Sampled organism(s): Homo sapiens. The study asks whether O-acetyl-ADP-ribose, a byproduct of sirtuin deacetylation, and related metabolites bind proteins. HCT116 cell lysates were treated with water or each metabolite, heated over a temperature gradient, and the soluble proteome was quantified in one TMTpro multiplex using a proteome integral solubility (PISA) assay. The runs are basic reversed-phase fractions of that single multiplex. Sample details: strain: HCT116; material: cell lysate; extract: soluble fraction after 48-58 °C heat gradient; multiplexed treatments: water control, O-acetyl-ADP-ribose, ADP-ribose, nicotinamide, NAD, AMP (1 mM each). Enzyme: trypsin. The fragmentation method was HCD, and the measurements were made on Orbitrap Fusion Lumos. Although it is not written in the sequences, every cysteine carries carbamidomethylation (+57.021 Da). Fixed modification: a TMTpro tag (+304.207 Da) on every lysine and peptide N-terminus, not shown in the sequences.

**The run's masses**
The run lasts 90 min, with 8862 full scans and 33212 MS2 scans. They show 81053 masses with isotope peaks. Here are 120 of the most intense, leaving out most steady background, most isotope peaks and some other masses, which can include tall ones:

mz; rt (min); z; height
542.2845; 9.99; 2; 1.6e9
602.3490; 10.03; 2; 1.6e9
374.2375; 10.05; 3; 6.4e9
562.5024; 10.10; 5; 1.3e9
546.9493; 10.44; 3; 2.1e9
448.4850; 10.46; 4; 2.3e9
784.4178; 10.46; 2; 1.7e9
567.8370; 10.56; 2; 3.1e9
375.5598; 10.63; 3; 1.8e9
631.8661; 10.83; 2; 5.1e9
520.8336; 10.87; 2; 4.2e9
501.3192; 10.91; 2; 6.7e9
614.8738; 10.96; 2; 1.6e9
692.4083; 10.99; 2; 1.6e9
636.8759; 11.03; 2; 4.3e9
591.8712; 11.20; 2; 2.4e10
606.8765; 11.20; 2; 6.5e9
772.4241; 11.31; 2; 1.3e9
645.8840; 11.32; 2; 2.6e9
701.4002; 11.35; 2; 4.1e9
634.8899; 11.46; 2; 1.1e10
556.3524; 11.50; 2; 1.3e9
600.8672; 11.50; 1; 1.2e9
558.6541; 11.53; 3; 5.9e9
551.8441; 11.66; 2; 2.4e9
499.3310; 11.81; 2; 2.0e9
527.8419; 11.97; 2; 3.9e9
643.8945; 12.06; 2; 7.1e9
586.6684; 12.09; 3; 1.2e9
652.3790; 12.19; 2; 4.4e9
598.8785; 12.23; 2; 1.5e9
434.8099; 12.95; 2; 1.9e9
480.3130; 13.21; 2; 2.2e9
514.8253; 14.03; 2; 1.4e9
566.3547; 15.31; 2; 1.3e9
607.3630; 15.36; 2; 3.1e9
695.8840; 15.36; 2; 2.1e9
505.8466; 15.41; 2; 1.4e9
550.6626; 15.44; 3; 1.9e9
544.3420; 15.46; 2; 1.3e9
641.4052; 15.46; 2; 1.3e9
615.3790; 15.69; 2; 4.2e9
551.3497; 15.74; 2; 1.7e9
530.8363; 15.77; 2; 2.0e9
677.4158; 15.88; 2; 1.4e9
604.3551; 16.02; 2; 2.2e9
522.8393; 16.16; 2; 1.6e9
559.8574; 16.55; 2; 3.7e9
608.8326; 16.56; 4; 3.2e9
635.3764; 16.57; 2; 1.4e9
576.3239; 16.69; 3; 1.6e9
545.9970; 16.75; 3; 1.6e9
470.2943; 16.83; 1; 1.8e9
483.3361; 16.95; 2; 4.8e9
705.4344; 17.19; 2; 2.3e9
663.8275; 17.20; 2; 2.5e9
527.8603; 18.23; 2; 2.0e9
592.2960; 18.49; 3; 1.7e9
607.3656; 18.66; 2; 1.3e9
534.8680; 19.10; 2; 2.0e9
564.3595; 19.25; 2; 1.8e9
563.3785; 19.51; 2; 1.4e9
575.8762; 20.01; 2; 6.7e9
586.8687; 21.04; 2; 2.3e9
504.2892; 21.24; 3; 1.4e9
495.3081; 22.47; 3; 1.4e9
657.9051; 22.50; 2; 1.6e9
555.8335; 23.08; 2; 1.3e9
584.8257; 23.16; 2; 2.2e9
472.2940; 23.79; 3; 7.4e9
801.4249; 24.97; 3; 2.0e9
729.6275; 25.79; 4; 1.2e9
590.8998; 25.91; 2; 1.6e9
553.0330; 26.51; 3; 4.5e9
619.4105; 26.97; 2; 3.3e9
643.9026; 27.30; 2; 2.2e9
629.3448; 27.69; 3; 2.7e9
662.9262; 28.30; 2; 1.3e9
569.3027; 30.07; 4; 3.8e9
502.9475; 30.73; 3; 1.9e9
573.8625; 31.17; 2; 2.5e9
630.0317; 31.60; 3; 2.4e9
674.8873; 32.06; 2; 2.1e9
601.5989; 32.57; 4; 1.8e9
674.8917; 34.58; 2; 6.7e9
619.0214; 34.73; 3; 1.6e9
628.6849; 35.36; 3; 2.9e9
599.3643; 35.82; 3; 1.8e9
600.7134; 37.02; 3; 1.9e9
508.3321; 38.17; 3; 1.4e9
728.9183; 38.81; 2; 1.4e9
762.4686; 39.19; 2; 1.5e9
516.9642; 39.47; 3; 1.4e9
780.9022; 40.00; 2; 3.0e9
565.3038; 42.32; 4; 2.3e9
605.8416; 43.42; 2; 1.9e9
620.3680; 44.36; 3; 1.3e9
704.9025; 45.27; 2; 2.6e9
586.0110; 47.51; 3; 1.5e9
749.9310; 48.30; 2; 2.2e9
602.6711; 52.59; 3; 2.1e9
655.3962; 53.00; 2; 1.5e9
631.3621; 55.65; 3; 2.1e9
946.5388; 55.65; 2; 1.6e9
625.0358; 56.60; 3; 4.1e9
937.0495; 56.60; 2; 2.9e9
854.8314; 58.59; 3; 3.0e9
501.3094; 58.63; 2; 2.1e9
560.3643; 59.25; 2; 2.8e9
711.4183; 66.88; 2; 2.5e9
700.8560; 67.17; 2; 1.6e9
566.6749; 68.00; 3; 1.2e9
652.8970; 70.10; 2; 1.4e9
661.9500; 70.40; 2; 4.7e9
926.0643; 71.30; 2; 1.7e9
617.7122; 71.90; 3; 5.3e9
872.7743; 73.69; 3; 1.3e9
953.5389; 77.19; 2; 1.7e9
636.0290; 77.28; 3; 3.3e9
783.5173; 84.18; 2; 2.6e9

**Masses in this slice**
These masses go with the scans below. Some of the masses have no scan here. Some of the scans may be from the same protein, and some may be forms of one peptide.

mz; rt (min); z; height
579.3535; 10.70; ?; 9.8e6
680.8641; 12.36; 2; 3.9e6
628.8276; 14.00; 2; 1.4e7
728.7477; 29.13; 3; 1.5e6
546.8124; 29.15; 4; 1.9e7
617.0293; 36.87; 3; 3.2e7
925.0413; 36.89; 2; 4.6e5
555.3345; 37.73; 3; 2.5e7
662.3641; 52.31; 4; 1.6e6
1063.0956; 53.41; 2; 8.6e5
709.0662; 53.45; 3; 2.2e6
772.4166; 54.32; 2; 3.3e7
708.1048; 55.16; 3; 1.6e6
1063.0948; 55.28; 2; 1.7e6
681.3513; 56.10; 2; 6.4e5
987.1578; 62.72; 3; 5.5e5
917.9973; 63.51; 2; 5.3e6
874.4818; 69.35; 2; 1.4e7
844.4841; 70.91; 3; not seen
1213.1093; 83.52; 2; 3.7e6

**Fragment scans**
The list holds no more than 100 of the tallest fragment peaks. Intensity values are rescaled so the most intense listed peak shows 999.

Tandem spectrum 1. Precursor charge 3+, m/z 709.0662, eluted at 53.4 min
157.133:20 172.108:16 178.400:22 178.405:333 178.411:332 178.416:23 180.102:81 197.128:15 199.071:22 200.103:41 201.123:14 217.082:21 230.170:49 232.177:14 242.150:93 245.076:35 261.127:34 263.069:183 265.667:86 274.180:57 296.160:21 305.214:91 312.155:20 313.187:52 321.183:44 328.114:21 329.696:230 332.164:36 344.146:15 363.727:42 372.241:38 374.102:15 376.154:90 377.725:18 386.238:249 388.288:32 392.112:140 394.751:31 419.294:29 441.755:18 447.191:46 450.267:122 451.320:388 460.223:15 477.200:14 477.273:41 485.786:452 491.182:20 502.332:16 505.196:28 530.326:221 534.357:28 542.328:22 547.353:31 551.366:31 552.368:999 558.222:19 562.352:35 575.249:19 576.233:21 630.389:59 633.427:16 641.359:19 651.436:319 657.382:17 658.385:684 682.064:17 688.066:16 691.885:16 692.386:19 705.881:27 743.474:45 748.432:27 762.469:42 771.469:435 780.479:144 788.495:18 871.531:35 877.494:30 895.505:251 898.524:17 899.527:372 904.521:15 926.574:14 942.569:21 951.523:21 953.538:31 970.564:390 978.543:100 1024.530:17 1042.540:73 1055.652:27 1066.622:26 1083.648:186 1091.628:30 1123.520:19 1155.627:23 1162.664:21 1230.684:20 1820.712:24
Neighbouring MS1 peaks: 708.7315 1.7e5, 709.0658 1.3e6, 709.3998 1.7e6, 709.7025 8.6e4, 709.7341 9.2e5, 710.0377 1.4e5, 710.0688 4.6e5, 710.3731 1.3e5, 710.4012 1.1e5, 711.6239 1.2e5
Identified fragments:
* 552.37 = y2
* 658.39 = b3
* 771.47 = b4
* 970.56 = b6
* 451.32 = y1
* 899.53 = b5
* 651.44 = y3
* 895.51 = y5
* 530.33 = b2
* 1083.65 = b7
* 263.07 = int(M[Oxidation]D)
* 780.48 = y4
* 392.11 = int(M[Oxidation]DE)
* 978.54 = y6-CH4SO
* 242.15 = int(QI)
* 305.21 = cleaved tag
* 376.15 = int(LM[Oxidation]D)
* 1042.54 = y6
* 630.39 = a3
* 313.19 = int(IQA)
* 447.19 = int(ALM[Oxidation]D)
* 743.47 = a4
* 762.47 = y4-H2O
* 200.10 = int(QA)
* 332.16 = int(ALM[Oxidation])
* 245.08 = int(DE)
* 871.53 = a5
* 261.13 = int(LM[Oxidation])
* 953.54 = b6-NH3
* 877.49 = y5-H2O
* 1091.63 = y7-CH4SO
* 534.36 = y2-H2O
* 505.20 = int(LM[Oxidation]DE)
* 1055.65 = a7
* 1066.62 = b7-NH3
* 1155.63 = y7
* 217.08 = int(DE-CO)
* 1162.66 = y8-CH4SO
* 942.57 = a6
* 1230.68 = b8
* 491.18 = int(M[Oxidation]DEV)
* 641.36 = b3-NH3
* 1024.53 = y6-H2O
* 502.33 = a2
* 172.11 = int(QA-CO)
* 633.43 = y3-H2O
* 460.22 = int(QALM[Oxidation])
* 374.10 = int(M[Oxidation]DE-H2O)
* 344.15 = int(DEV)
* 201.12 = int(VT)
Top candidate: PQQIQALM[Oxidation]DEVTK
Confidence: firm
Source protein: Methionine--tRNA ligase, cytoplasmic (MARS1, P56192)

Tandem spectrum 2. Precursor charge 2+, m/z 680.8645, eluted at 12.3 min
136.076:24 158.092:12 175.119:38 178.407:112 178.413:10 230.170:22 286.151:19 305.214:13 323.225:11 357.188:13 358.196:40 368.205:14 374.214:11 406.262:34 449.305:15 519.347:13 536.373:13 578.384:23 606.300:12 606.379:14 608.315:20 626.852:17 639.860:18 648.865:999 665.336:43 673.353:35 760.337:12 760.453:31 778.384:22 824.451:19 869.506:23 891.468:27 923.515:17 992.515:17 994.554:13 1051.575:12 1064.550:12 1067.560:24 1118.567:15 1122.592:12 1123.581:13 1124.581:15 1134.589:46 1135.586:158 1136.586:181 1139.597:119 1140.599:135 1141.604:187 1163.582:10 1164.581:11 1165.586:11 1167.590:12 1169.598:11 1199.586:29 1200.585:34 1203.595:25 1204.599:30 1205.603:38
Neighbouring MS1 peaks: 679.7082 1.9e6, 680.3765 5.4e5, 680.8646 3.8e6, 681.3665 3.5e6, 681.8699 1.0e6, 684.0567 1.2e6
Identified fragments:
* 648.87 = prec-CH4SO++
* 175.12 = y1
* 406.26 = b1
* 760.45 = b5-CH4SO
* 891.47 = y9-CH4SO
* 136.08 = imm Y
* 578.38 = a3
* 778.38 = y8-CH4SO
* 608.32 = y6
* 824.45 = b5
* 286.15 = y3-NH3
* 923.52 = b6-CH4SO
* 606.38 = b3
* 357.19 = y4-NH3
* 994.55 = b7-CH4SO
* 519.35 = b2
* 305.21 = cleaved tag
* 158.09 = y1-NH3
* 1051.58 = b8-CH4SO
* 374.21 = y4
Top candidate: TLSM[Oxidation]AYAGAR
Confidence: good
Source protein: Malate dehydrogenase, mitochondrial (MDH2, P40926)

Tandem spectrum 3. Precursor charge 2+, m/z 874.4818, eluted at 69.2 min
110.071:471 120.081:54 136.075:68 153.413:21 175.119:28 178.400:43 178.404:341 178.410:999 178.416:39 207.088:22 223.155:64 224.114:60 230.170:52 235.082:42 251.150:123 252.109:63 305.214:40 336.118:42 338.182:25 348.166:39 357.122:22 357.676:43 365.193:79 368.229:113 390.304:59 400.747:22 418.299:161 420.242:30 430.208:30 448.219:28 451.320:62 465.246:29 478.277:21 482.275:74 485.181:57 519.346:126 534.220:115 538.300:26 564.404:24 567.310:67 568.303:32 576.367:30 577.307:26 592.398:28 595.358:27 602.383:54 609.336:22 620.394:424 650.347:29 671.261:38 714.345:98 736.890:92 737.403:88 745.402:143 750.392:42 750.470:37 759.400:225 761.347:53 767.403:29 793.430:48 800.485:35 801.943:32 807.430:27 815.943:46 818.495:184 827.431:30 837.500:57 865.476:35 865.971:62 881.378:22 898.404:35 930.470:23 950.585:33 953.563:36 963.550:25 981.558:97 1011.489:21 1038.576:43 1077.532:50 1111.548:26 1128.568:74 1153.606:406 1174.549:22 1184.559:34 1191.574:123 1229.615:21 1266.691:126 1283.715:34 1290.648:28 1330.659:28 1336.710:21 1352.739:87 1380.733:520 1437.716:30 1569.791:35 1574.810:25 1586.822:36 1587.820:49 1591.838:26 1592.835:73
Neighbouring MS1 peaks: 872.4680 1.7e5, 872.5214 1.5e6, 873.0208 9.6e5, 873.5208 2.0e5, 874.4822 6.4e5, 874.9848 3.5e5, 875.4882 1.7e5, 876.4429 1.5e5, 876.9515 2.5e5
Identified fragments:
* 1380.73 = b10
* 110.07 = imm H
* 620.39 = b3
* 1153.61 = b8
* 759.40 = b11++
* 818.50 = b5
* 418.30 = b1
* 519.35 = b2
* 1266.69 = b9
* 251.15 = int(HL)
* 534.22 = int(PTYGD)
* 368.23 = y3
* 981.56 = b6
* 1352.74 = a10
* 365.19 = int(LNH)
* 482.28 = y4
* 1128.57 = y10
* 136.08 = imm Y
* 223.16 = int(HL-CO)
* 252.11 = int(NH)
* 865.97 = prec-NH3++
* 224.11 = int(NH-CO)
* 390.30 = a1
* 602.38 = b3-H2O
* 815.94 = b12++
* 1038.58 = b7
* 336.12 = int(YGD)
* 305.21 = cleaved tag
* 953.56 = a6
* 865.48 = prec-H2O++
* 800.49 = b5-H2O
* 465.25 = y4-NH3
* 767.40 = y7
* 1330.66 = y12
* 592.40 = a3
* 807.43 = b12-NH3++
* 595.36 = y5
* 1111.55 = y10-NH3
* 963.55 = b6-H2O
* 930.47 = y8
* 478.28 = int(LNHL)
* 1229.62 = y11
Top candidate: LTTPTYGDLNHLV
Confidence: firm
Source protein: Tubulin beta-4B chain (TUBB4B, P68371) (or a close relative)

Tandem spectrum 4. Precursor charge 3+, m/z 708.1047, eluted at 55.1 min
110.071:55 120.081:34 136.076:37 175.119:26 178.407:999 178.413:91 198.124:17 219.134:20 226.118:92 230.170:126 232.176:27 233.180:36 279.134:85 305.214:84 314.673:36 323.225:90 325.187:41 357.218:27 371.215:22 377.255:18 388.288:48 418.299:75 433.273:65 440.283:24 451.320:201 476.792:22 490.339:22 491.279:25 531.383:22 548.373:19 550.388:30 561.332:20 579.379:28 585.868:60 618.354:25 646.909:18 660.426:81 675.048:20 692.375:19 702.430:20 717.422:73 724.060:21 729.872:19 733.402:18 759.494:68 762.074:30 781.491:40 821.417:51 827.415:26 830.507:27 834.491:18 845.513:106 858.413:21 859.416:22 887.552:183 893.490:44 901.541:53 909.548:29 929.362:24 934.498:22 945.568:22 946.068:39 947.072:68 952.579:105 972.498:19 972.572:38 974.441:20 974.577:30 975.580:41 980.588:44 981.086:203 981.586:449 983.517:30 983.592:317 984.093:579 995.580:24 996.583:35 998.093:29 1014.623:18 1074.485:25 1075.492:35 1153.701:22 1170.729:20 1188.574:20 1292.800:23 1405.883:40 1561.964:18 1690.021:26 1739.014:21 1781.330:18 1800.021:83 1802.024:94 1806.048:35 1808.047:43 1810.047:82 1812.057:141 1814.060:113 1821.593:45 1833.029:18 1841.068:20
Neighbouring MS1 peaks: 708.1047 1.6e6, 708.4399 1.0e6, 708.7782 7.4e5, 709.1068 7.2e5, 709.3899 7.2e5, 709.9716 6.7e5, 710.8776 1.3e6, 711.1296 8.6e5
Identified fragments:
* 451.32 = y1
* 845.51 = y12++
* 952.58 = y5
* 305.21 = cleaved tag
* 717.42 = b4
* 433.27 = b1
* 585.87 = b8++
* 901.54 = b6
* 781.49 = y11++
* 1405.88 = y9
* 136.08 = imm Y
* 579.38 = y2
* 830.51 = b5
* 1690.02 = y12
* 618.35 = b3
* 1292.80 = y8
* 476.79 = y5++
* 1153.70 = b8-NH3
* 561.33 = b2
* 1170.73 = b8
* 702.43 = prec-NH3+++
* 1014.62 = b7
* 646.91 = y8++
* 1561.96 = y11
Top candidate: QQGVLALRPYLQK
Confidence: firm
Source protein: Methionine--tRNA ligase, cytoplasmic (MARS1, P56192)

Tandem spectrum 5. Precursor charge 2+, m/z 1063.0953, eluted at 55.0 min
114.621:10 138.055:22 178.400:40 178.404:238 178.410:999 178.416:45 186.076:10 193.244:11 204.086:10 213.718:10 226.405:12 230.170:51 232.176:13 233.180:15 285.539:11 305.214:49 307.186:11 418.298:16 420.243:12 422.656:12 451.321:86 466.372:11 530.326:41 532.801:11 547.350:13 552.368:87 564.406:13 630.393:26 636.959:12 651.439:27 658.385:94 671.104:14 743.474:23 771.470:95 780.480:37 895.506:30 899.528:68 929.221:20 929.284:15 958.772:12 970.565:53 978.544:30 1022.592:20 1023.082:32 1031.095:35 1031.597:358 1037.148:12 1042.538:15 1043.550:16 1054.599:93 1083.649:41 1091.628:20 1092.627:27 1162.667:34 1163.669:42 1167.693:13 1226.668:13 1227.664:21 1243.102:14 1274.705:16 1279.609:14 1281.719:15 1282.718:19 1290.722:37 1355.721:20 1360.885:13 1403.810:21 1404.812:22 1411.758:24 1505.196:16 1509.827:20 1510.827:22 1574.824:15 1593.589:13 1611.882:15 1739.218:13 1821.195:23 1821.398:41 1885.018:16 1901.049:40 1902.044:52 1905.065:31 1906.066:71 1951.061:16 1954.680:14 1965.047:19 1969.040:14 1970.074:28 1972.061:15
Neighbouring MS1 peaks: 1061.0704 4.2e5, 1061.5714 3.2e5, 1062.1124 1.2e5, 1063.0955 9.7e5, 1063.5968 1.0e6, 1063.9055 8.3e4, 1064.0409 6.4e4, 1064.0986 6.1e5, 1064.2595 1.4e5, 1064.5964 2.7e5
Same neutral mass as scan 1, in a different charge state, but 2 min later. The peaks in common include scan 1's b6, b7, y1, y2, y3, y4, y5 and y6.
Identified fragments:
* 771.47 = b4
* 658.39 = b3
* 552.37 = y2
* 451.32 = y1
* 899.53 = b5
* 970.57 = b6
* 305.21 = cleaved tag
* 1163.67 = y8-CH4SO isotope
* 1083.65 = b7
* 530.33 = b2
* 780.48 = y4
* 1290.72 = y9-CH4SO
* 1031.10 = prec-CH4SO++
* 1162.67 = y8-CH4SO
* 978.54 = y6-CH4SO
* 895.51 = y5
* 651.44 = y3
* 1092.63 = y7-CH4SO isotope
* 630.39 = a3
* 743.47 = a4
* 1404.81 = y10-CH4SO isotope
* 1510.83 = b11-CH4SO isotope
* 1403.81 = y10-CH4SO
* 1509.83 = b11-CH4SO
* 1091.63 = y7-CH4SO
* 1282.72 = b9-CH4SO isotope
* 1043.55 = y6 isotope
* 1042.54 = y6
* 1281.72 = b9-CH4SO
* 1226.67 = y8
Top candidate: PQQIQALM[Oxidation]DEVTK
Confidence: firm
Source protein: Methionine--tRNA ligase, cytoplasmic (MARS1, P56192)

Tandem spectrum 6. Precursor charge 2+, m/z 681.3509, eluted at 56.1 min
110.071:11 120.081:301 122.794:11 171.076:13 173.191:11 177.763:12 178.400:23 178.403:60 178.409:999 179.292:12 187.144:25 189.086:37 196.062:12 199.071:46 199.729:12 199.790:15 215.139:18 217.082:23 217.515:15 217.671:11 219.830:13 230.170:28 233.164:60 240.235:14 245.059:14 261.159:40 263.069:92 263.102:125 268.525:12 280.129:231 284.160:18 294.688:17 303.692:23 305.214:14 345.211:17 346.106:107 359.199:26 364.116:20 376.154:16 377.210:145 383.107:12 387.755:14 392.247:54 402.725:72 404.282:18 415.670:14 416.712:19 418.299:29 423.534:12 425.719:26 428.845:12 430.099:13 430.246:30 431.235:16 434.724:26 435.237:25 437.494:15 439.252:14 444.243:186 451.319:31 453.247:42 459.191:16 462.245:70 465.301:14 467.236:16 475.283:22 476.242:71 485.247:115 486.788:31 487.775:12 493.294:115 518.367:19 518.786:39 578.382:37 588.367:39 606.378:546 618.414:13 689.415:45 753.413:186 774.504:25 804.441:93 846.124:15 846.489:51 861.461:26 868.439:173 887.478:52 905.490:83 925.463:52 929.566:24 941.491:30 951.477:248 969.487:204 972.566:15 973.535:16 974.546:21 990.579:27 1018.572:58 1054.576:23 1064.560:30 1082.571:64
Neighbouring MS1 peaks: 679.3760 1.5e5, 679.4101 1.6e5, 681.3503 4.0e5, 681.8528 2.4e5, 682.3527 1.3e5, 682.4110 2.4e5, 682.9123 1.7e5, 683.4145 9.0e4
Identified fragments:
* 606.38 = b3
* 120.08 = imm F
* 951.48 = b6-H2O
* 280.13 = y2
* 969.49 = b6
* 753.41 = b4
* 868.44 = b5
* 263.10 = y2-NH3
* 493.29 = b2
* 346.11 = int(M[Oxidation]DT-H2O)
* 804.44 = b5-CH4SO
* 263.07 = int(M[Oxidation]D)
* 905.49 = b6-CH4SO
* 1082.57 = b7
* 233.16 = int(LF-CO)
* 1018.57 = b7-CH4SO
* 392.25 = b1
* 199.07 = int(DT-H2O)
* 689.42 = b4-CH4SO
* 261.16 = int(LF)
* 588.37 = b3-H2O
* 578.38 = a3
* 189.09 = int(DT-CO)
* 1064.56 = b7-H2O
* 941.49 = a6
* 187.14 = int(TL-CO)
* 217.08 = int(DT)
* 1054.58 = a7
* 475.28 = b2-H2O
* 364.12 = int(M[Oxidation]DT)
* 215.14 = int(TL)
* 376.15 = int(LM[Oxidation]D)
* 305.21 = cleaved tag
* 465.30 = a2
Top candidate: STLM[Oxidation]DTLFN
Confidence: firm
Source protein: Septin-11 (SEPTIN11, Q9NVA2) (or a close relative)

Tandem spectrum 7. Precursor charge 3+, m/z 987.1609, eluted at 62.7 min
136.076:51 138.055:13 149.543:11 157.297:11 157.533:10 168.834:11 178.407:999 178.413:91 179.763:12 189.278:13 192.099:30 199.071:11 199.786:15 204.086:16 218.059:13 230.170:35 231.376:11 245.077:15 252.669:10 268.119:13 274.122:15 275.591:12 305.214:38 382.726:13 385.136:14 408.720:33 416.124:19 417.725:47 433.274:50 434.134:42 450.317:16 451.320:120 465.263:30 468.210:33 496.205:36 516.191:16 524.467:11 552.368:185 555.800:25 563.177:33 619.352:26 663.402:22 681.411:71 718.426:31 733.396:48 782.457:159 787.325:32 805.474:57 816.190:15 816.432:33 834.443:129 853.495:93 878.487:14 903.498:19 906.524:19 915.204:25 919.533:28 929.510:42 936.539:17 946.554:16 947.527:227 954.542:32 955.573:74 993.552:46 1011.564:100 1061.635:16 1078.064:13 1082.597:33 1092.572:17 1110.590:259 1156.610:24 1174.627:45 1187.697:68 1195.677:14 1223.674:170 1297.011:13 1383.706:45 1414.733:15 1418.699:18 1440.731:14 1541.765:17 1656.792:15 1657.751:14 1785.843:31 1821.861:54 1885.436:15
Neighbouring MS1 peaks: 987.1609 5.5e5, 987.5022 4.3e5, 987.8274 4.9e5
Identified fragments:
* 1110.59 = b6
* 947.53 = b5
* 552.37 = y2
* 1223.67 = b7
* 782.46 = y4
* 834.44 = b4
* 451.32 = y1
* 1011.56 = y7
* 853.50 = y5
* 681.41 = y3
* 136.08 = imm Y
* 433.27 = b1
* 733.40 = b3
* 993.55 = y7-H2O
* 1174.63 = y8
* 1383.71 = b8
* 434.13 = int(CGTD)
* 929.51 = b5-H2O
* 305.21 = cleaved tag
* 816.43 = b4-H2O
* 1082.60 = a6
* 954.54 = y6
* 1785.84 = b12
* 919.53 = a5
* 619.35 = b2
* 1156.61 = y8-H2O
* 663.40 = y3-H2O
* 1418.70 = y10
* 1092.57 = b6-H2O
* 936.54 = y6-H2O
* 1541.77 = b10
* 274.12 = int(LC)
* 1656.79 = b11
* 245.08 = int(DE)
* 1195.68 = a7
* 1440.73 = b9
* 382.73 = y4-H2O++
* 218.06 = int(CG)
Top candidate: QWNTLYLCGTDEYGTATETK
Confidence: firm
Source protein: Methionine--tRNA ligase, cytoplasmic (MARS1, P56192)

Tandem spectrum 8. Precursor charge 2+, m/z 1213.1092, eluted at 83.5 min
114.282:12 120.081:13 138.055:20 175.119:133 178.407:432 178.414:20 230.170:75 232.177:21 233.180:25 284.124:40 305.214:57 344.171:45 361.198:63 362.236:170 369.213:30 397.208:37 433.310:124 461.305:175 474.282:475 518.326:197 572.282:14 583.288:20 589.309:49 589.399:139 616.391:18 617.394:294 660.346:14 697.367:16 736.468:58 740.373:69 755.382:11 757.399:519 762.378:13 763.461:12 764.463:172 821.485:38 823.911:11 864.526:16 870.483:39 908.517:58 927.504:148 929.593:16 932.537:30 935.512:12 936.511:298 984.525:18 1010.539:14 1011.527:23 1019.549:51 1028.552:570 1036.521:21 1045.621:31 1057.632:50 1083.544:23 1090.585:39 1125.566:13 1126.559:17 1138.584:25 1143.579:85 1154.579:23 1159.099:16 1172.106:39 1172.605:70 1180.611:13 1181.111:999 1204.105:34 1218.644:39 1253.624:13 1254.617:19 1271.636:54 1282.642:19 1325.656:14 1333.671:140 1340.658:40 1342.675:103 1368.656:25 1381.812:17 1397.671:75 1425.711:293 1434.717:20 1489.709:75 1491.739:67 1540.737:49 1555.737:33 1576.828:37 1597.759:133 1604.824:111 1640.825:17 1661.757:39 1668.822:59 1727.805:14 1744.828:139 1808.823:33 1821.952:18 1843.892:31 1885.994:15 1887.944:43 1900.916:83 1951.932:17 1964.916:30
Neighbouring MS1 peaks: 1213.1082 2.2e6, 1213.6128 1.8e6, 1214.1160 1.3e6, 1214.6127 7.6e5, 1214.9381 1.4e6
Identified fragments:
* 1181.11 = prec-CH4SO++
* 1028.55 = y9
* 757.40 = y6
* 474.28 = y3
* 936.51 = b7
* 617.39 = b4
* 1425.71 = y13-CH4SO
* 518.33 = b3
* 461.31 = b2
* 764.46 = b5
* 362.24 = b1
* 927.50 = y8
* 1333.67 = b11-CH4SO
* 1744.83 = y16-CH4SO
* 589.40 = a4
* 1597.76 = y15-CH4SO
* 175.12 = y1
* 433.31 = a2
* 1604.82 = b14-CH4SO
* 1342.68 = y12
* 1143.58 = y10
* 1900.92 = y18-CH4SO
* 1397.67 = b11
* 1489.71 = y13
* 740.37 = y6-NH3
* 1491.74 = b13-CH4SO
* 361.20 = y2
* 1668.82 = b14
* 908.52 = a7
* 736.47 = a5
* 305.21 = cleaved tag
* 1271.64 = y11
* 1019.55 = b8-CH4SO
* 589.31 = y4
* 1540.74 = y14-CH4SO
* 344.17 = y2-NH3
* 1887.94 = b17-CH4SO
* 284.12 = int(PAD)
* 1661.76 = y15
* 870.48 = y7
* 1090.59 = b9-CH4SO
* 1218.64 = b10-CH4SO
* 821.49 = b6
* 397.21 = int(IPAD)
* 1204.11 = prec-H2O++
* 1808.82 = y16
* 1555.74 = b13
* 1843.89 = y17-CH4SO
* 369.21 = int(TGIP)
* 1964.92 = y18
* 1011.53 = y9-NH3
* 1154.58 = b9
* 1083.54 = b8
* 583.29 = int(PADIW)
* 1434.72 = b12-CH4SO
* 1282.64 = b10
* 1254.62 = y11-NH3
* 1640.83 = a14
* 1126.56 = y10-NH3
* 1951.93 = b17
* 1325.66 = y12-NH3
* 1010.54 = y9-H2O
* 660.35 = y5
* 120.08 = imm F
* 1253.62 = y11-H2O
* 1125.57 = y10-H2O
Top candidate: GVGVFGDM[Oxidation]AQDTGIPADIWR
Confidence: firm
Source protein: Methionine--tRNA ligase, cytoplasmic (MARS1, P56192)

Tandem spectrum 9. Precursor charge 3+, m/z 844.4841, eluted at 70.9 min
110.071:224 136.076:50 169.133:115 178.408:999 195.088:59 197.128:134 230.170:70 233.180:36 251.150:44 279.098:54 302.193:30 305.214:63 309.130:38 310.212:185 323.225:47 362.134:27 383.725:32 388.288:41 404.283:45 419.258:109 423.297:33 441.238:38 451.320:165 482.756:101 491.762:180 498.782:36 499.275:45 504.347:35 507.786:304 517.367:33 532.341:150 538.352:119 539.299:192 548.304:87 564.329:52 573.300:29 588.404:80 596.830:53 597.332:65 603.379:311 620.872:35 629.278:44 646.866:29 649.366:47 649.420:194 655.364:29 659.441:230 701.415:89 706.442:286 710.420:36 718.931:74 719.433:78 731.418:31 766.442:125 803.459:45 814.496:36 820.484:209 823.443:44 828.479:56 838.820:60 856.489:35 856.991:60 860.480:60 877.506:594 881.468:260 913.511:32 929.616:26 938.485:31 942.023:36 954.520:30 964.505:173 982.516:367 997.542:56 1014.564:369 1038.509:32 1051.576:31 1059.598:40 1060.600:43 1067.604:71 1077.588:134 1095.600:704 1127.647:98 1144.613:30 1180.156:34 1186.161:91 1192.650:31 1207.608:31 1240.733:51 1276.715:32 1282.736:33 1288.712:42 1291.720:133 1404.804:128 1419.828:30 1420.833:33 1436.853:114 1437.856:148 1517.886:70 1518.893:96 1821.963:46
Identified fragments:
* 1095.60 = b7
* 877.51 = y6
* 1014.56 = y7
* 982.52 = b6
* 603.38 = b3
* 507.79 = y7++
* 706.44 = y4
* 881.47 = b5
* 110.07 = imm H
* 820.48 = y5
* 649.42 = y3
* 310.21 = int(LPV)
* 964.51 = b6-H2O
* 451.32 = y1
* 532.34 = b2
* 1437.86 = y11 isotope
* 1077.59 = b7-H2O
* 197.13 = int(PV)
* 1291.72 = b9
* 1404.80 = b10
* 766.44 = b4
* 169.13 = int(PV-CO)
* 1436.85 = y11
* 419.26 = b1
* 1127.65 = y8
* 1518.89 = b11 isotope
* 719.43 = y11++ isotope
* 718.93 = y11++
* 1067.60 = a7
* 1517.89 = b11
* 305.21 = cleaved tag
* 860.48 = y6-NH3
* 838.82 = prec-NH3+++
* 856.99 = b13++ isotope
* 195.09 = int(HG)
* 997.54 = y7-NH3
* 279.10 = int(YD)
* 564.33 = y8++
* 1240.73 = y9
* 136.08 = imm Y
* 803.46 = y5-NH3
* 499.28 = y7-NH3++
* 251.15 = int(IH)
* 309.13 = int(HGN)
* 942.02 = b15++
* 710.42 = y11-NH3++
* 498.78 = y7-H2O++
* 620.87 = y9++
* 856.49 = b13++
* 504.35 = a2
* 423.30 = int(LPVL)
* 1420.83 = y11-NH3 isotope
* 913.51 = b14++
* 1192.65 = b8
* 954.52 = a6
* 1419.83 = y11-NH3
Top candidate: NLAYDTLPVLIHGNGPTK
Confidence: firm
Source protein: Procollagen-lysine,2-oxoglutarate 5-dioxygenase 1 (PLOD1, Q02809)

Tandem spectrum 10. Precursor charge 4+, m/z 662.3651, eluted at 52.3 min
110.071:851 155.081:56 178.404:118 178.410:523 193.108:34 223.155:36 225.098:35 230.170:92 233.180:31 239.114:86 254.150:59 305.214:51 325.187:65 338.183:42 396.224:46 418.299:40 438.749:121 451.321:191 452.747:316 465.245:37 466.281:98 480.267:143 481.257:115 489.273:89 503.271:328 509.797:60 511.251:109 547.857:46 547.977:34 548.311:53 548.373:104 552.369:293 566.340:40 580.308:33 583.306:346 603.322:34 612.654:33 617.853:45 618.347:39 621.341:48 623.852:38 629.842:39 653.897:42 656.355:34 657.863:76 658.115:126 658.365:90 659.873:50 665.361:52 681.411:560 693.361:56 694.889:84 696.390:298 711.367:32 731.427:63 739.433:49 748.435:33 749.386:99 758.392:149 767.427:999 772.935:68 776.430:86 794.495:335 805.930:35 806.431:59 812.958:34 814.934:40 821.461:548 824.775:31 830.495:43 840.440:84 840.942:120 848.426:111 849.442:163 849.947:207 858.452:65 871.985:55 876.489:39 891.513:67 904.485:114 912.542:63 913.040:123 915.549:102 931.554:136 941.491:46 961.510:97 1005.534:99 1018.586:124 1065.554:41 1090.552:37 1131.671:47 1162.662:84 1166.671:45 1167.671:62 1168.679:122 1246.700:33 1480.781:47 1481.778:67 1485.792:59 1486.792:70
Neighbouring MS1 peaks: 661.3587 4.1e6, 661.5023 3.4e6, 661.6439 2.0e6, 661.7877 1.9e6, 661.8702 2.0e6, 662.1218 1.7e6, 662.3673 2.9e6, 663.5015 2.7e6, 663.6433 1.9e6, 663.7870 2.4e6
Identified fragments:
* 767.43 = b4
* 110.07 = imm H
* 681.41 = y3
* 821.46 = y13++
* 583.31 = b2
* 794.50 = y4
* 503.27 = b6++
* 452.75 = b5++
* 696.39 = b3
* 552.37 = y2
* 849.95 = b14-H2O++ isotope
* 451.32 = y1
* 849.44 = b14-H2O++
* 758.39 = b12++
* 931.55 = y5
* 658.12 = prec-NH3++++
* 1018.59 = y6
* 904.49 = b5
* 511.25 = int(PGVAAD)
* 1005.53 = b6
* 749.39 = b12-H2O++
* 466.28 = y5++
* 658.37 = prec-NH3++++ isotope
* 239.11 = int(HT)
* 694.89 = y10++
* 657.86 = prec-H2O++++
* 772.94 = y12++
* 325.19 = int(PGVA)
* 858.45 = b14++
* 509.80 = y6++
* 806.43 = b13-H2O++ isotope
* 254.15 = int(PGV)
* 155.08 = int(PG)
* 871.99 = y14++
* 548.31 = y13+++ isotope
* 665.36 = b10++
* 305.21 = cleaved tag
* 739.43 = a4
* 1131.67 = y7
* 396.22 = int(PGVAA)
* 338.18 = int(LSH)
* 566.34 = y7++
* 814.93 = b13++
* 629.84 = b9++
* 876.49 = a5
* 623.85 = y8++
* 805.93 = b13-H2O++
* 225.10 = int(SH)
* 547.98 = y13+++
* 656.36 = b10-H2O++
* 1246.70 = y8
* 580.31 = b8++
Top candidate: YDIAHTPGVAADLSHIETK
Confidence: firm
Source protein: Malate dehydrogenase, mitochondrial (MDH2, P40926)

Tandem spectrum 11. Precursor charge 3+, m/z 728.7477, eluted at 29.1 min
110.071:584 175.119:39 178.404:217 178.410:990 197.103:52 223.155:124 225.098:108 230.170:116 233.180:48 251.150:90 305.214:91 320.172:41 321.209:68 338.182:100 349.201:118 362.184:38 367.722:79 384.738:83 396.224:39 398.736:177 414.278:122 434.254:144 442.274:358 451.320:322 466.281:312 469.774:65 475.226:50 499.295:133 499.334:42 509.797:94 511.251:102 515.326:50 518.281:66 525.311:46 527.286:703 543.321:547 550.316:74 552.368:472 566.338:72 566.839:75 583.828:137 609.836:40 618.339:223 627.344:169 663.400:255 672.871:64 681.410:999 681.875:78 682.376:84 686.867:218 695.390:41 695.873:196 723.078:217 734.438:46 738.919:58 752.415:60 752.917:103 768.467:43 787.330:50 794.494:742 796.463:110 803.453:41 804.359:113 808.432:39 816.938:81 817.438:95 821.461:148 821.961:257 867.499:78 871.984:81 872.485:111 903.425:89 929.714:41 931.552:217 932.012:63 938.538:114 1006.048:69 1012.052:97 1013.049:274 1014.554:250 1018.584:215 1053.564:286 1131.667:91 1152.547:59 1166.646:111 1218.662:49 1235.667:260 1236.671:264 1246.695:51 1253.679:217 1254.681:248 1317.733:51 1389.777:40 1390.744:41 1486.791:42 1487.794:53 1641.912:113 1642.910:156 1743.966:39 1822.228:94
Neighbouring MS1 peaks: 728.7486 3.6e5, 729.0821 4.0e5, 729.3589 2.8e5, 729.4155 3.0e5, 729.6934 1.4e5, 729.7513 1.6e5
Relative to scan 10, this peptide measures about 462.21 Da lighter. Shared peaks include that scan's y5++, y6, y6++, y7, y7++, y8, y13++ and y14++. Moved by the same mass, divided by the ion's charge: that scan's b5 to 442.27 (b1 here), b6 to 543.32 (b2 here), b8++ to 349.20 (b4++ here), b9++ to 398.74 (b5++ here), b10++ to 434.25 (b6++ here).
Identified fragments:
* 681.41 = y3
* 794.49 = y4
* 527.29 = b8++
* 110.07 = imm H
* 543.32 = b2
* 552.37 = y2
* 442.27 = b1
* 451.32 = y1
* 466.28 = y5++
* 1053.56 = b8
* 1236.67 = b10-H2O isotope
* 1235.67 = b10-H2O
* 821.96 = y13++ isotope
* 663.40 = y3-H2O
* 1254.68 = b10 isotope
* 618.34 = b10-H2O++
* 686.87 = b11-H2O++
* 1253.68 = b10
* 723.08 = prec-NH3+++
* 931.55 = y5
* 1018.58 = y6
* 695.87 = b11++
* 398.74 = b5++
* 627.34 = b10++
* 1642.91 = y13 isotope
* 821.46 = y13++
* 434.25 = b6++
* 583.83 = b9++
* 223.16 = int(HI-CO)
* 414.28 = a1
* 349.20 = b4++
* 938.54 = b7
* 1641.91 = y13
* 872.49 = y14++ isotope
* 1166.65 = b9
* 796.46 = b5
* 225.10 = int(SH)
* 752.92 = b12++ isotope
* 511.25 = int(PGVAAD)
* 338.18 = int(LSH)
* 817.44 = b13++ isotope
* 509.80 = y6++
* 1131.67 = y7
* 305.21 = cleaved tag
* 251.15 = int(HI)
* 871.98 = y14++
* 816.94 = b13++
* 867.50 = b6
* 566.84 = y7++ isotope
* 566.34 = y7++
* 518.28 = b8-H2O++
* 469.77 = b7++
* 752.42 = b12++
* 197.10 = int(SH-CO)
* 1246.70 = y8
* 1317.73 = y9
* 515.33 = a2
* 525.31 = b2-H2O
* 768.47 = a5
* 320.17 = int(LSH-H2O)
* 1390.74 = b11
* 396.22 = int(PGVAA)
Top candidate: HTPGVAADLSHIETK
Confidence: firm
Source protein: Malate dehydrogenase, mitochondrial (MDH2, P40926)

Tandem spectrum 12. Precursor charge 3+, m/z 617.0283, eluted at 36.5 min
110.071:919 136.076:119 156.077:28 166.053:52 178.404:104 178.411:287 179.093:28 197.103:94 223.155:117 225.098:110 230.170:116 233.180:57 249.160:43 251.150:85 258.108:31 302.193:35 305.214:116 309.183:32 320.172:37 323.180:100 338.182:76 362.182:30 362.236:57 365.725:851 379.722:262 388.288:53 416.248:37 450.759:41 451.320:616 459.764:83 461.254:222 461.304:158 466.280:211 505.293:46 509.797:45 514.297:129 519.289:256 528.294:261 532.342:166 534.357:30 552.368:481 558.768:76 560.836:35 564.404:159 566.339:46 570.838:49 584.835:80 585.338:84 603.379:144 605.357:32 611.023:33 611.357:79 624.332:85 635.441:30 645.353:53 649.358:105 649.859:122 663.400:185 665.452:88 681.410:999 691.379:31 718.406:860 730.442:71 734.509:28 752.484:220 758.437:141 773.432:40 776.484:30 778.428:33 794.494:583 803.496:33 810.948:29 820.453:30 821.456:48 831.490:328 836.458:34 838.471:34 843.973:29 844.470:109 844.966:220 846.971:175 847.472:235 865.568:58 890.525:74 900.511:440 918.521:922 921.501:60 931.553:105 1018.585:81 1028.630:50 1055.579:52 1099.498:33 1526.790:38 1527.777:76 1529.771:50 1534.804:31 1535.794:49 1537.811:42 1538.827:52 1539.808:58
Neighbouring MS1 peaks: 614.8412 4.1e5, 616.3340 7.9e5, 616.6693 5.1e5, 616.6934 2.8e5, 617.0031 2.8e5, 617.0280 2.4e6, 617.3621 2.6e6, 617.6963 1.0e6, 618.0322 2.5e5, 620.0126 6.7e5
Compared with scan 11, this peptide measures about 335.16 Da lighter. The peaks in common include scan 11's y2, y3, y4, y5, y5++, y6, y6++ and y7++. Moved by the same mass: that scan's b5 to 461.30 (b2 here), b6 to 532.34 (b3 here), b7 to 603.38 (b4 here), b8 to 718.41 (b5 here), b9 to 831.49 (b6 here).
Identified fragments:
* 681.41 = y3
* 918.52 = b7
* 110.07 = imm H
* 718.41 = b5
* 451.32 = y1
* 794.49 = y4
* 552.37 = y2
* 900.51 = b7-H2O
* 831.49 = b6
* 528.29 = b8++
* 519.29 = b8-H2O++
* 466.28 = y5++
* 663.40 = y3-H2O
* 532.34 = b3
* 461.30 = b2
* 603.38 = b4
* 649.86 = b10++ isotope
* 223.16 = int(HI-CO)
* 305.21 = cleaved tag
* 225.10 = int(SH)
* 931.55 = y5
* 649.36 = b10++
* 197.10 = int(SH-CO)
* 251.15 = int(HI)
* 585.34 = b9++ isotope
* 1018.59 = y6
* 584.84 = b9++
* 611.36 = prec-NH3+++
* 338.18 = int(LSH)
* 890.53 = a7
* 362.24 = b1
* 1055.58 = b8
* 566.34 = y7++
* 509.80 = y6++
* 320.17 = int(LSH-H2O)
* 611.02 = prec-H2O+++
* 803.50 = a6
* 258.11 = int(AAD)
* 776.48 = y4-H2O
* 534.36 = y2-H2O
Top candidate: GVAADLSHIETK
Confidence: firm
Source protein: Malate dehydrogenase, mitochondrial (MDH2, P40926)

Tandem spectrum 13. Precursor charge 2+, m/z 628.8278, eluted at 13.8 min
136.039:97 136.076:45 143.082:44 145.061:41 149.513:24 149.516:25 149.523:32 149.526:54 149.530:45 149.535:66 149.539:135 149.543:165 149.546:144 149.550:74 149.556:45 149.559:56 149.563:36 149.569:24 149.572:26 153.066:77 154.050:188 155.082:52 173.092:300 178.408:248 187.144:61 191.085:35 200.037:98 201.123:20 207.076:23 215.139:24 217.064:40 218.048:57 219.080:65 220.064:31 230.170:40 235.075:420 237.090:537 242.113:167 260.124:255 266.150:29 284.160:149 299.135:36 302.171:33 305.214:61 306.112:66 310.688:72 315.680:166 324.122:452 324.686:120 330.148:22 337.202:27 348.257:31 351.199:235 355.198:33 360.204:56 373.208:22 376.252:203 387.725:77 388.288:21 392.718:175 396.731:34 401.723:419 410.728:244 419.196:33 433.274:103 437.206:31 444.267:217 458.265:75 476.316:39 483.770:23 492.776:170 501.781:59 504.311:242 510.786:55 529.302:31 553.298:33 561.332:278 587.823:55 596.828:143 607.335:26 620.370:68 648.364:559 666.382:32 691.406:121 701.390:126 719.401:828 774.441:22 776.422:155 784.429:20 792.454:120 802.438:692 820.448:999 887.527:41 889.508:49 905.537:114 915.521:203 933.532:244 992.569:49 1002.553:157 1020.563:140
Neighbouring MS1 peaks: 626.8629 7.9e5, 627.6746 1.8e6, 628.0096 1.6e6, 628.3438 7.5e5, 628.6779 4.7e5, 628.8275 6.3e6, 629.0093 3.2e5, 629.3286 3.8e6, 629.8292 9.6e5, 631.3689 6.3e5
Identified fragments:
* 820.45 = b7
* 719.40 = b6
* 802.44 = b7-H2O
* 648.36 = b5
* 237.09 = y2
* 324.12 = y3
* 235.08 = int(SM[Oxidation])
* 173.09 = y2-CH4SO
* 561.33 = b4
* 260.12 = y3-CH4SO
* 933.53 = b8
* 504.31 = b3
* 915.52 = b8-H2O
* 376.25 = b1
* 1002.55 = b9-H2O
* 284.16 = int(TLS-H2O)
* 596.83 = prec-CH4SO++
* 1020.56 = b9
* 701.39 = b6-H2O
* 691.41 = a6
* 792.45 = a7
* 905.54 = a8
* 433.27 = b2
* 620.37 = a5
* 306.11 = y3-H2O
* 219.08 = y2-H2O
* 187.14 = int(TL-CO)
* 305.21 = cleaved tag
* 992.57 = a9
* 145.06 = int(GS)
* 217.06 = int(SM[Oxidation]-H2O)
* 476.32 = a3
* 419.20 = y4-H2O
* 302.17 = int(TLS)
* 437.21 = y4
* 348.26 = a1
* 215.14 = int(TL)
* 373.21 = y4-CH4SO
* 201.12 = int(LS)
Top candidate: AGAGSATLSM[Oxidation]A
Confidence: firm
Source protein: Malate dehydrogenase, mitochondrial (MDH2, P40926)

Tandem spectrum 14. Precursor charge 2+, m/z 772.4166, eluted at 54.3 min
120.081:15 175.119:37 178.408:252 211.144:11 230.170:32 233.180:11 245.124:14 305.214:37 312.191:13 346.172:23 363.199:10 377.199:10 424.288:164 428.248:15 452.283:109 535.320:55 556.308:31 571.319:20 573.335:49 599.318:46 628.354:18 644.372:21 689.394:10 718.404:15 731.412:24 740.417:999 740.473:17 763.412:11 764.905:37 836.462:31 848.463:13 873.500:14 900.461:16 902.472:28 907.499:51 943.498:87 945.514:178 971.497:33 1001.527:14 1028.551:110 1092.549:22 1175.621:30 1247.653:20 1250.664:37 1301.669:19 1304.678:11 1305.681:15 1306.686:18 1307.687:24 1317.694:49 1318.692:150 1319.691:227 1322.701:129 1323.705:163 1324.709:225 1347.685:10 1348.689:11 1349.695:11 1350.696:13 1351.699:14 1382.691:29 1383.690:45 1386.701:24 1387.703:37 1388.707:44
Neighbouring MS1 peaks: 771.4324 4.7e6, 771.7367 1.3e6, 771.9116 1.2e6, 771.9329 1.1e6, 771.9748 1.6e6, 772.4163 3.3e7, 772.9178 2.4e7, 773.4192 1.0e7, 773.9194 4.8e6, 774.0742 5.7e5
Identified fragments:
* 740.42 = prec-CH4SO++
* 945.51 = y9
* 424.29 = a1
* 1028.55 = y10-CH4SO
* 452.28 = b1
* 943.50 = a6
* 535.32 = b2-CH4SO
* 907.50 = b6-CH4SO
* 573.34 = y5
* 599.32 = b2
* 305.21 = cleaved tag
* 175.12 = y1
* 971.50 = b6
* 556.31 = y5-NH3
* 836.46 = b5-CH4SO
* 346.17 = y3-NH3
* 1092.55 = y10
* 644.37 = y6
* 571.32 = a2
* 900.46 = b5
* 120.08 = imm F
* 245.12 = y2-NH3
* 1351.70 = b10-H2O
* 312.19 = int(PLT)
* 848.46 = y8
* 763.41 = prec-H2O++
* 363.20 = y3
* 689.39 = b4-CH4SO
Top candidate: FM[Oxidation]PGFAPLTSR
Confidence: firm
Source protein: Tubulin beta-4B chain (TUBB4B, P68371) (or a close relative)

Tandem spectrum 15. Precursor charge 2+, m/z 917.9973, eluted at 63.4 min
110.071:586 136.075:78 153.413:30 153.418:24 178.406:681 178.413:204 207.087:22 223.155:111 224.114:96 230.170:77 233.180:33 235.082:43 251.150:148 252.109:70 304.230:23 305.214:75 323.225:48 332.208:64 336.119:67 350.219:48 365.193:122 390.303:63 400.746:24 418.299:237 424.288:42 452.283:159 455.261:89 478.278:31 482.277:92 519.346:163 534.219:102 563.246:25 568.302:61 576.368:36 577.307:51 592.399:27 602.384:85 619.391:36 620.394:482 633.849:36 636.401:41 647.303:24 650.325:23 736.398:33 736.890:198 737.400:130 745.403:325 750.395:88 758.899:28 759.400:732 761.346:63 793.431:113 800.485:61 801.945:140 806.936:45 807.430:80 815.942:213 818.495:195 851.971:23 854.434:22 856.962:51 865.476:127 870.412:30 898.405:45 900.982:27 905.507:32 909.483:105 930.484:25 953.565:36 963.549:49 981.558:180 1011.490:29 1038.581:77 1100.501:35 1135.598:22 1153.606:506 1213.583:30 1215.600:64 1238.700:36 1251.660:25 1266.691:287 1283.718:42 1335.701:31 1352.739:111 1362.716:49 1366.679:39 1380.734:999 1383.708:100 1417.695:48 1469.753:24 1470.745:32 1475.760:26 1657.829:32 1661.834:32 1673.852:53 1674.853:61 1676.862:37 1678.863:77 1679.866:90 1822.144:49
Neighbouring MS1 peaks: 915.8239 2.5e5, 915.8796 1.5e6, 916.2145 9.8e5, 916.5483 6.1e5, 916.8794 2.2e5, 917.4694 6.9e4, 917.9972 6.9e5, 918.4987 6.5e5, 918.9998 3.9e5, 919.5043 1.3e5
Relative to scan 3, the neutral mass is about 87.03 Da heavier. Shared peaks include that scan's b5, b6, b7, b8, b9, b10, b11++ and b12++. Shifted by that mass: that scan's y3 to 455.26 (y4 here), y7 to 854.43 (y8 here), y10 to 1215.60 (y11 here), y12 to 1417.70 (y13 here).
Identified fragments:
* 1380.73 = b10
* 759.40 = b11++
* 110.07 = imm H
* 1153.61 = b8
* 620.39 = b3
* 1266.69 = b9
* 418.30 = b1
* 815.94 = b12++
* 818.50 = b5
* 981.56 = b6
* 519.35 = b2
* 251.15 = int(HL)
* 865.48 = b13++
* 365.19 = int(LNH)
* 1352.74 = a10
* 223.16 = int(HL-CO)
* 909.48 = prec-NH3++
* 534.22 = int(PTYGD)
* 224.11 = int(NH-CO)
* 455.26 = y4
* 750.40 = b11-H2O++
* 602.38 = b3-H2O
* 807.43 = b12-NH3++
* 136.08 = imm Y
* 1038.58 = b7
* 305.21 = cleaved tag
* 252.11 = int(NH)
* 336.12 = int(YGD)
* 1215.60 = y11
* 390.30 = a1
* 800.49 = b5-H2O
* 856.96 = b13-NH3++
* 1362.72 = b10-H2O
* 963.55 = b6-H2O
* 1417.70 = y13
* 350.22 = int(HLV)
* 806.94 = b12-H2O++
* 1238.70 = a9
* 953.57 = a6
* 478.28 = int(LNHL)
* 592.40 = a3
* 647.30 = int(PTYGDL)
* 854.43 = y8
* 1135.60 = b8-H2O
Top candidate: LTTPTYGDLNHLVS
Confidence: firm
Source protein: Tubulin beta-4B chain (TUBB4B, P68371) (or a close relative)

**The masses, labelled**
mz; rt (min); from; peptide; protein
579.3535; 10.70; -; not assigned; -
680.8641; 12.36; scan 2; TLSM[Oxidation]AYAGAR; MDH2
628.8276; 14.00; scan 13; AGAGSATLSM[Oxidation]A; MDH2
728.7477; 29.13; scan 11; HTPGVAADLSHIETK; MDH2
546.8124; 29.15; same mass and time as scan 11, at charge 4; HTPGVAADLSHIETK; MDH2
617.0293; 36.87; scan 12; GVAADLSHIETK; MDH2
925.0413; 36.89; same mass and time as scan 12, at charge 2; GVAADLSHIETK; MDH2
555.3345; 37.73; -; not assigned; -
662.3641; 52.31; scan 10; YDIAHTPGVAADLSHIETK; MDH2
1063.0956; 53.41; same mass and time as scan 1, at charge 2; PQQIQALM[Oxidation]DEVTK; MARS1
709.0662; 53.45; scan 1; PQQIQALM[Oxidation]DEVTK; MARS1
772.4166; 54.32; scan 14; FM[Oxidation]PGFAPLTSR; TUBB4B (or a close relative)
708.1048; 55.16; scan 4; QQGVLALRPYLQK; MARS1
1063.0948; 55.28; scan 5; PQQIQALM[Oxidation]DEVTK; MARS1
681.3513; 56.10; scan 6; STLM[Oxidation]DTLFN; SEPTIN11 (or a close relative)
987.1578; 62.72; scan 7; QWNTLYLCGTDEYGTATETK; MARS1
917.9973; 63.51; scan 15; LTTPTYGDLNHLVS; TUBB4B (or a close relative)
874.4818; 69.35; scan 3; LTTPTYGDLNHLV; TUBB4B (or a close relative)
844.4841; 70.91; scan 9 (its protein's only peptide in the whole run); NLAYDTLPVLIHGNGPTK; PLOD1 (rests on one peptide)
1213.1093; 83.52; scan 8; GVGVFGDM[Oxidation]AQDTGIPADIWR; MARS1

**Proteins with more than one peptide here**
- Scans 1, 4, 5, 7 and 8: 4 peptides of Methionine--tRNA ligase, cytoplasmic (MARS1, P56192). These scans cover residues 192-204, 302-321, 599-618 and 839-851 of its 900 residues.
- Scans 2, 10, 11, 12 and 13: 5 peptides of Malate dehydrogenase, mitochondrial (MDH2, P40926). These scans cover residues 56-74 and 242-257 of its 338 residues.
- Scans 3, 14 and 15: 3 peptides of Tubulin beta-4B chain (TUBB4B, P68371). These scans cover residues 217-230 and 266-276 of its 445 residues. Each could also come from a close relative.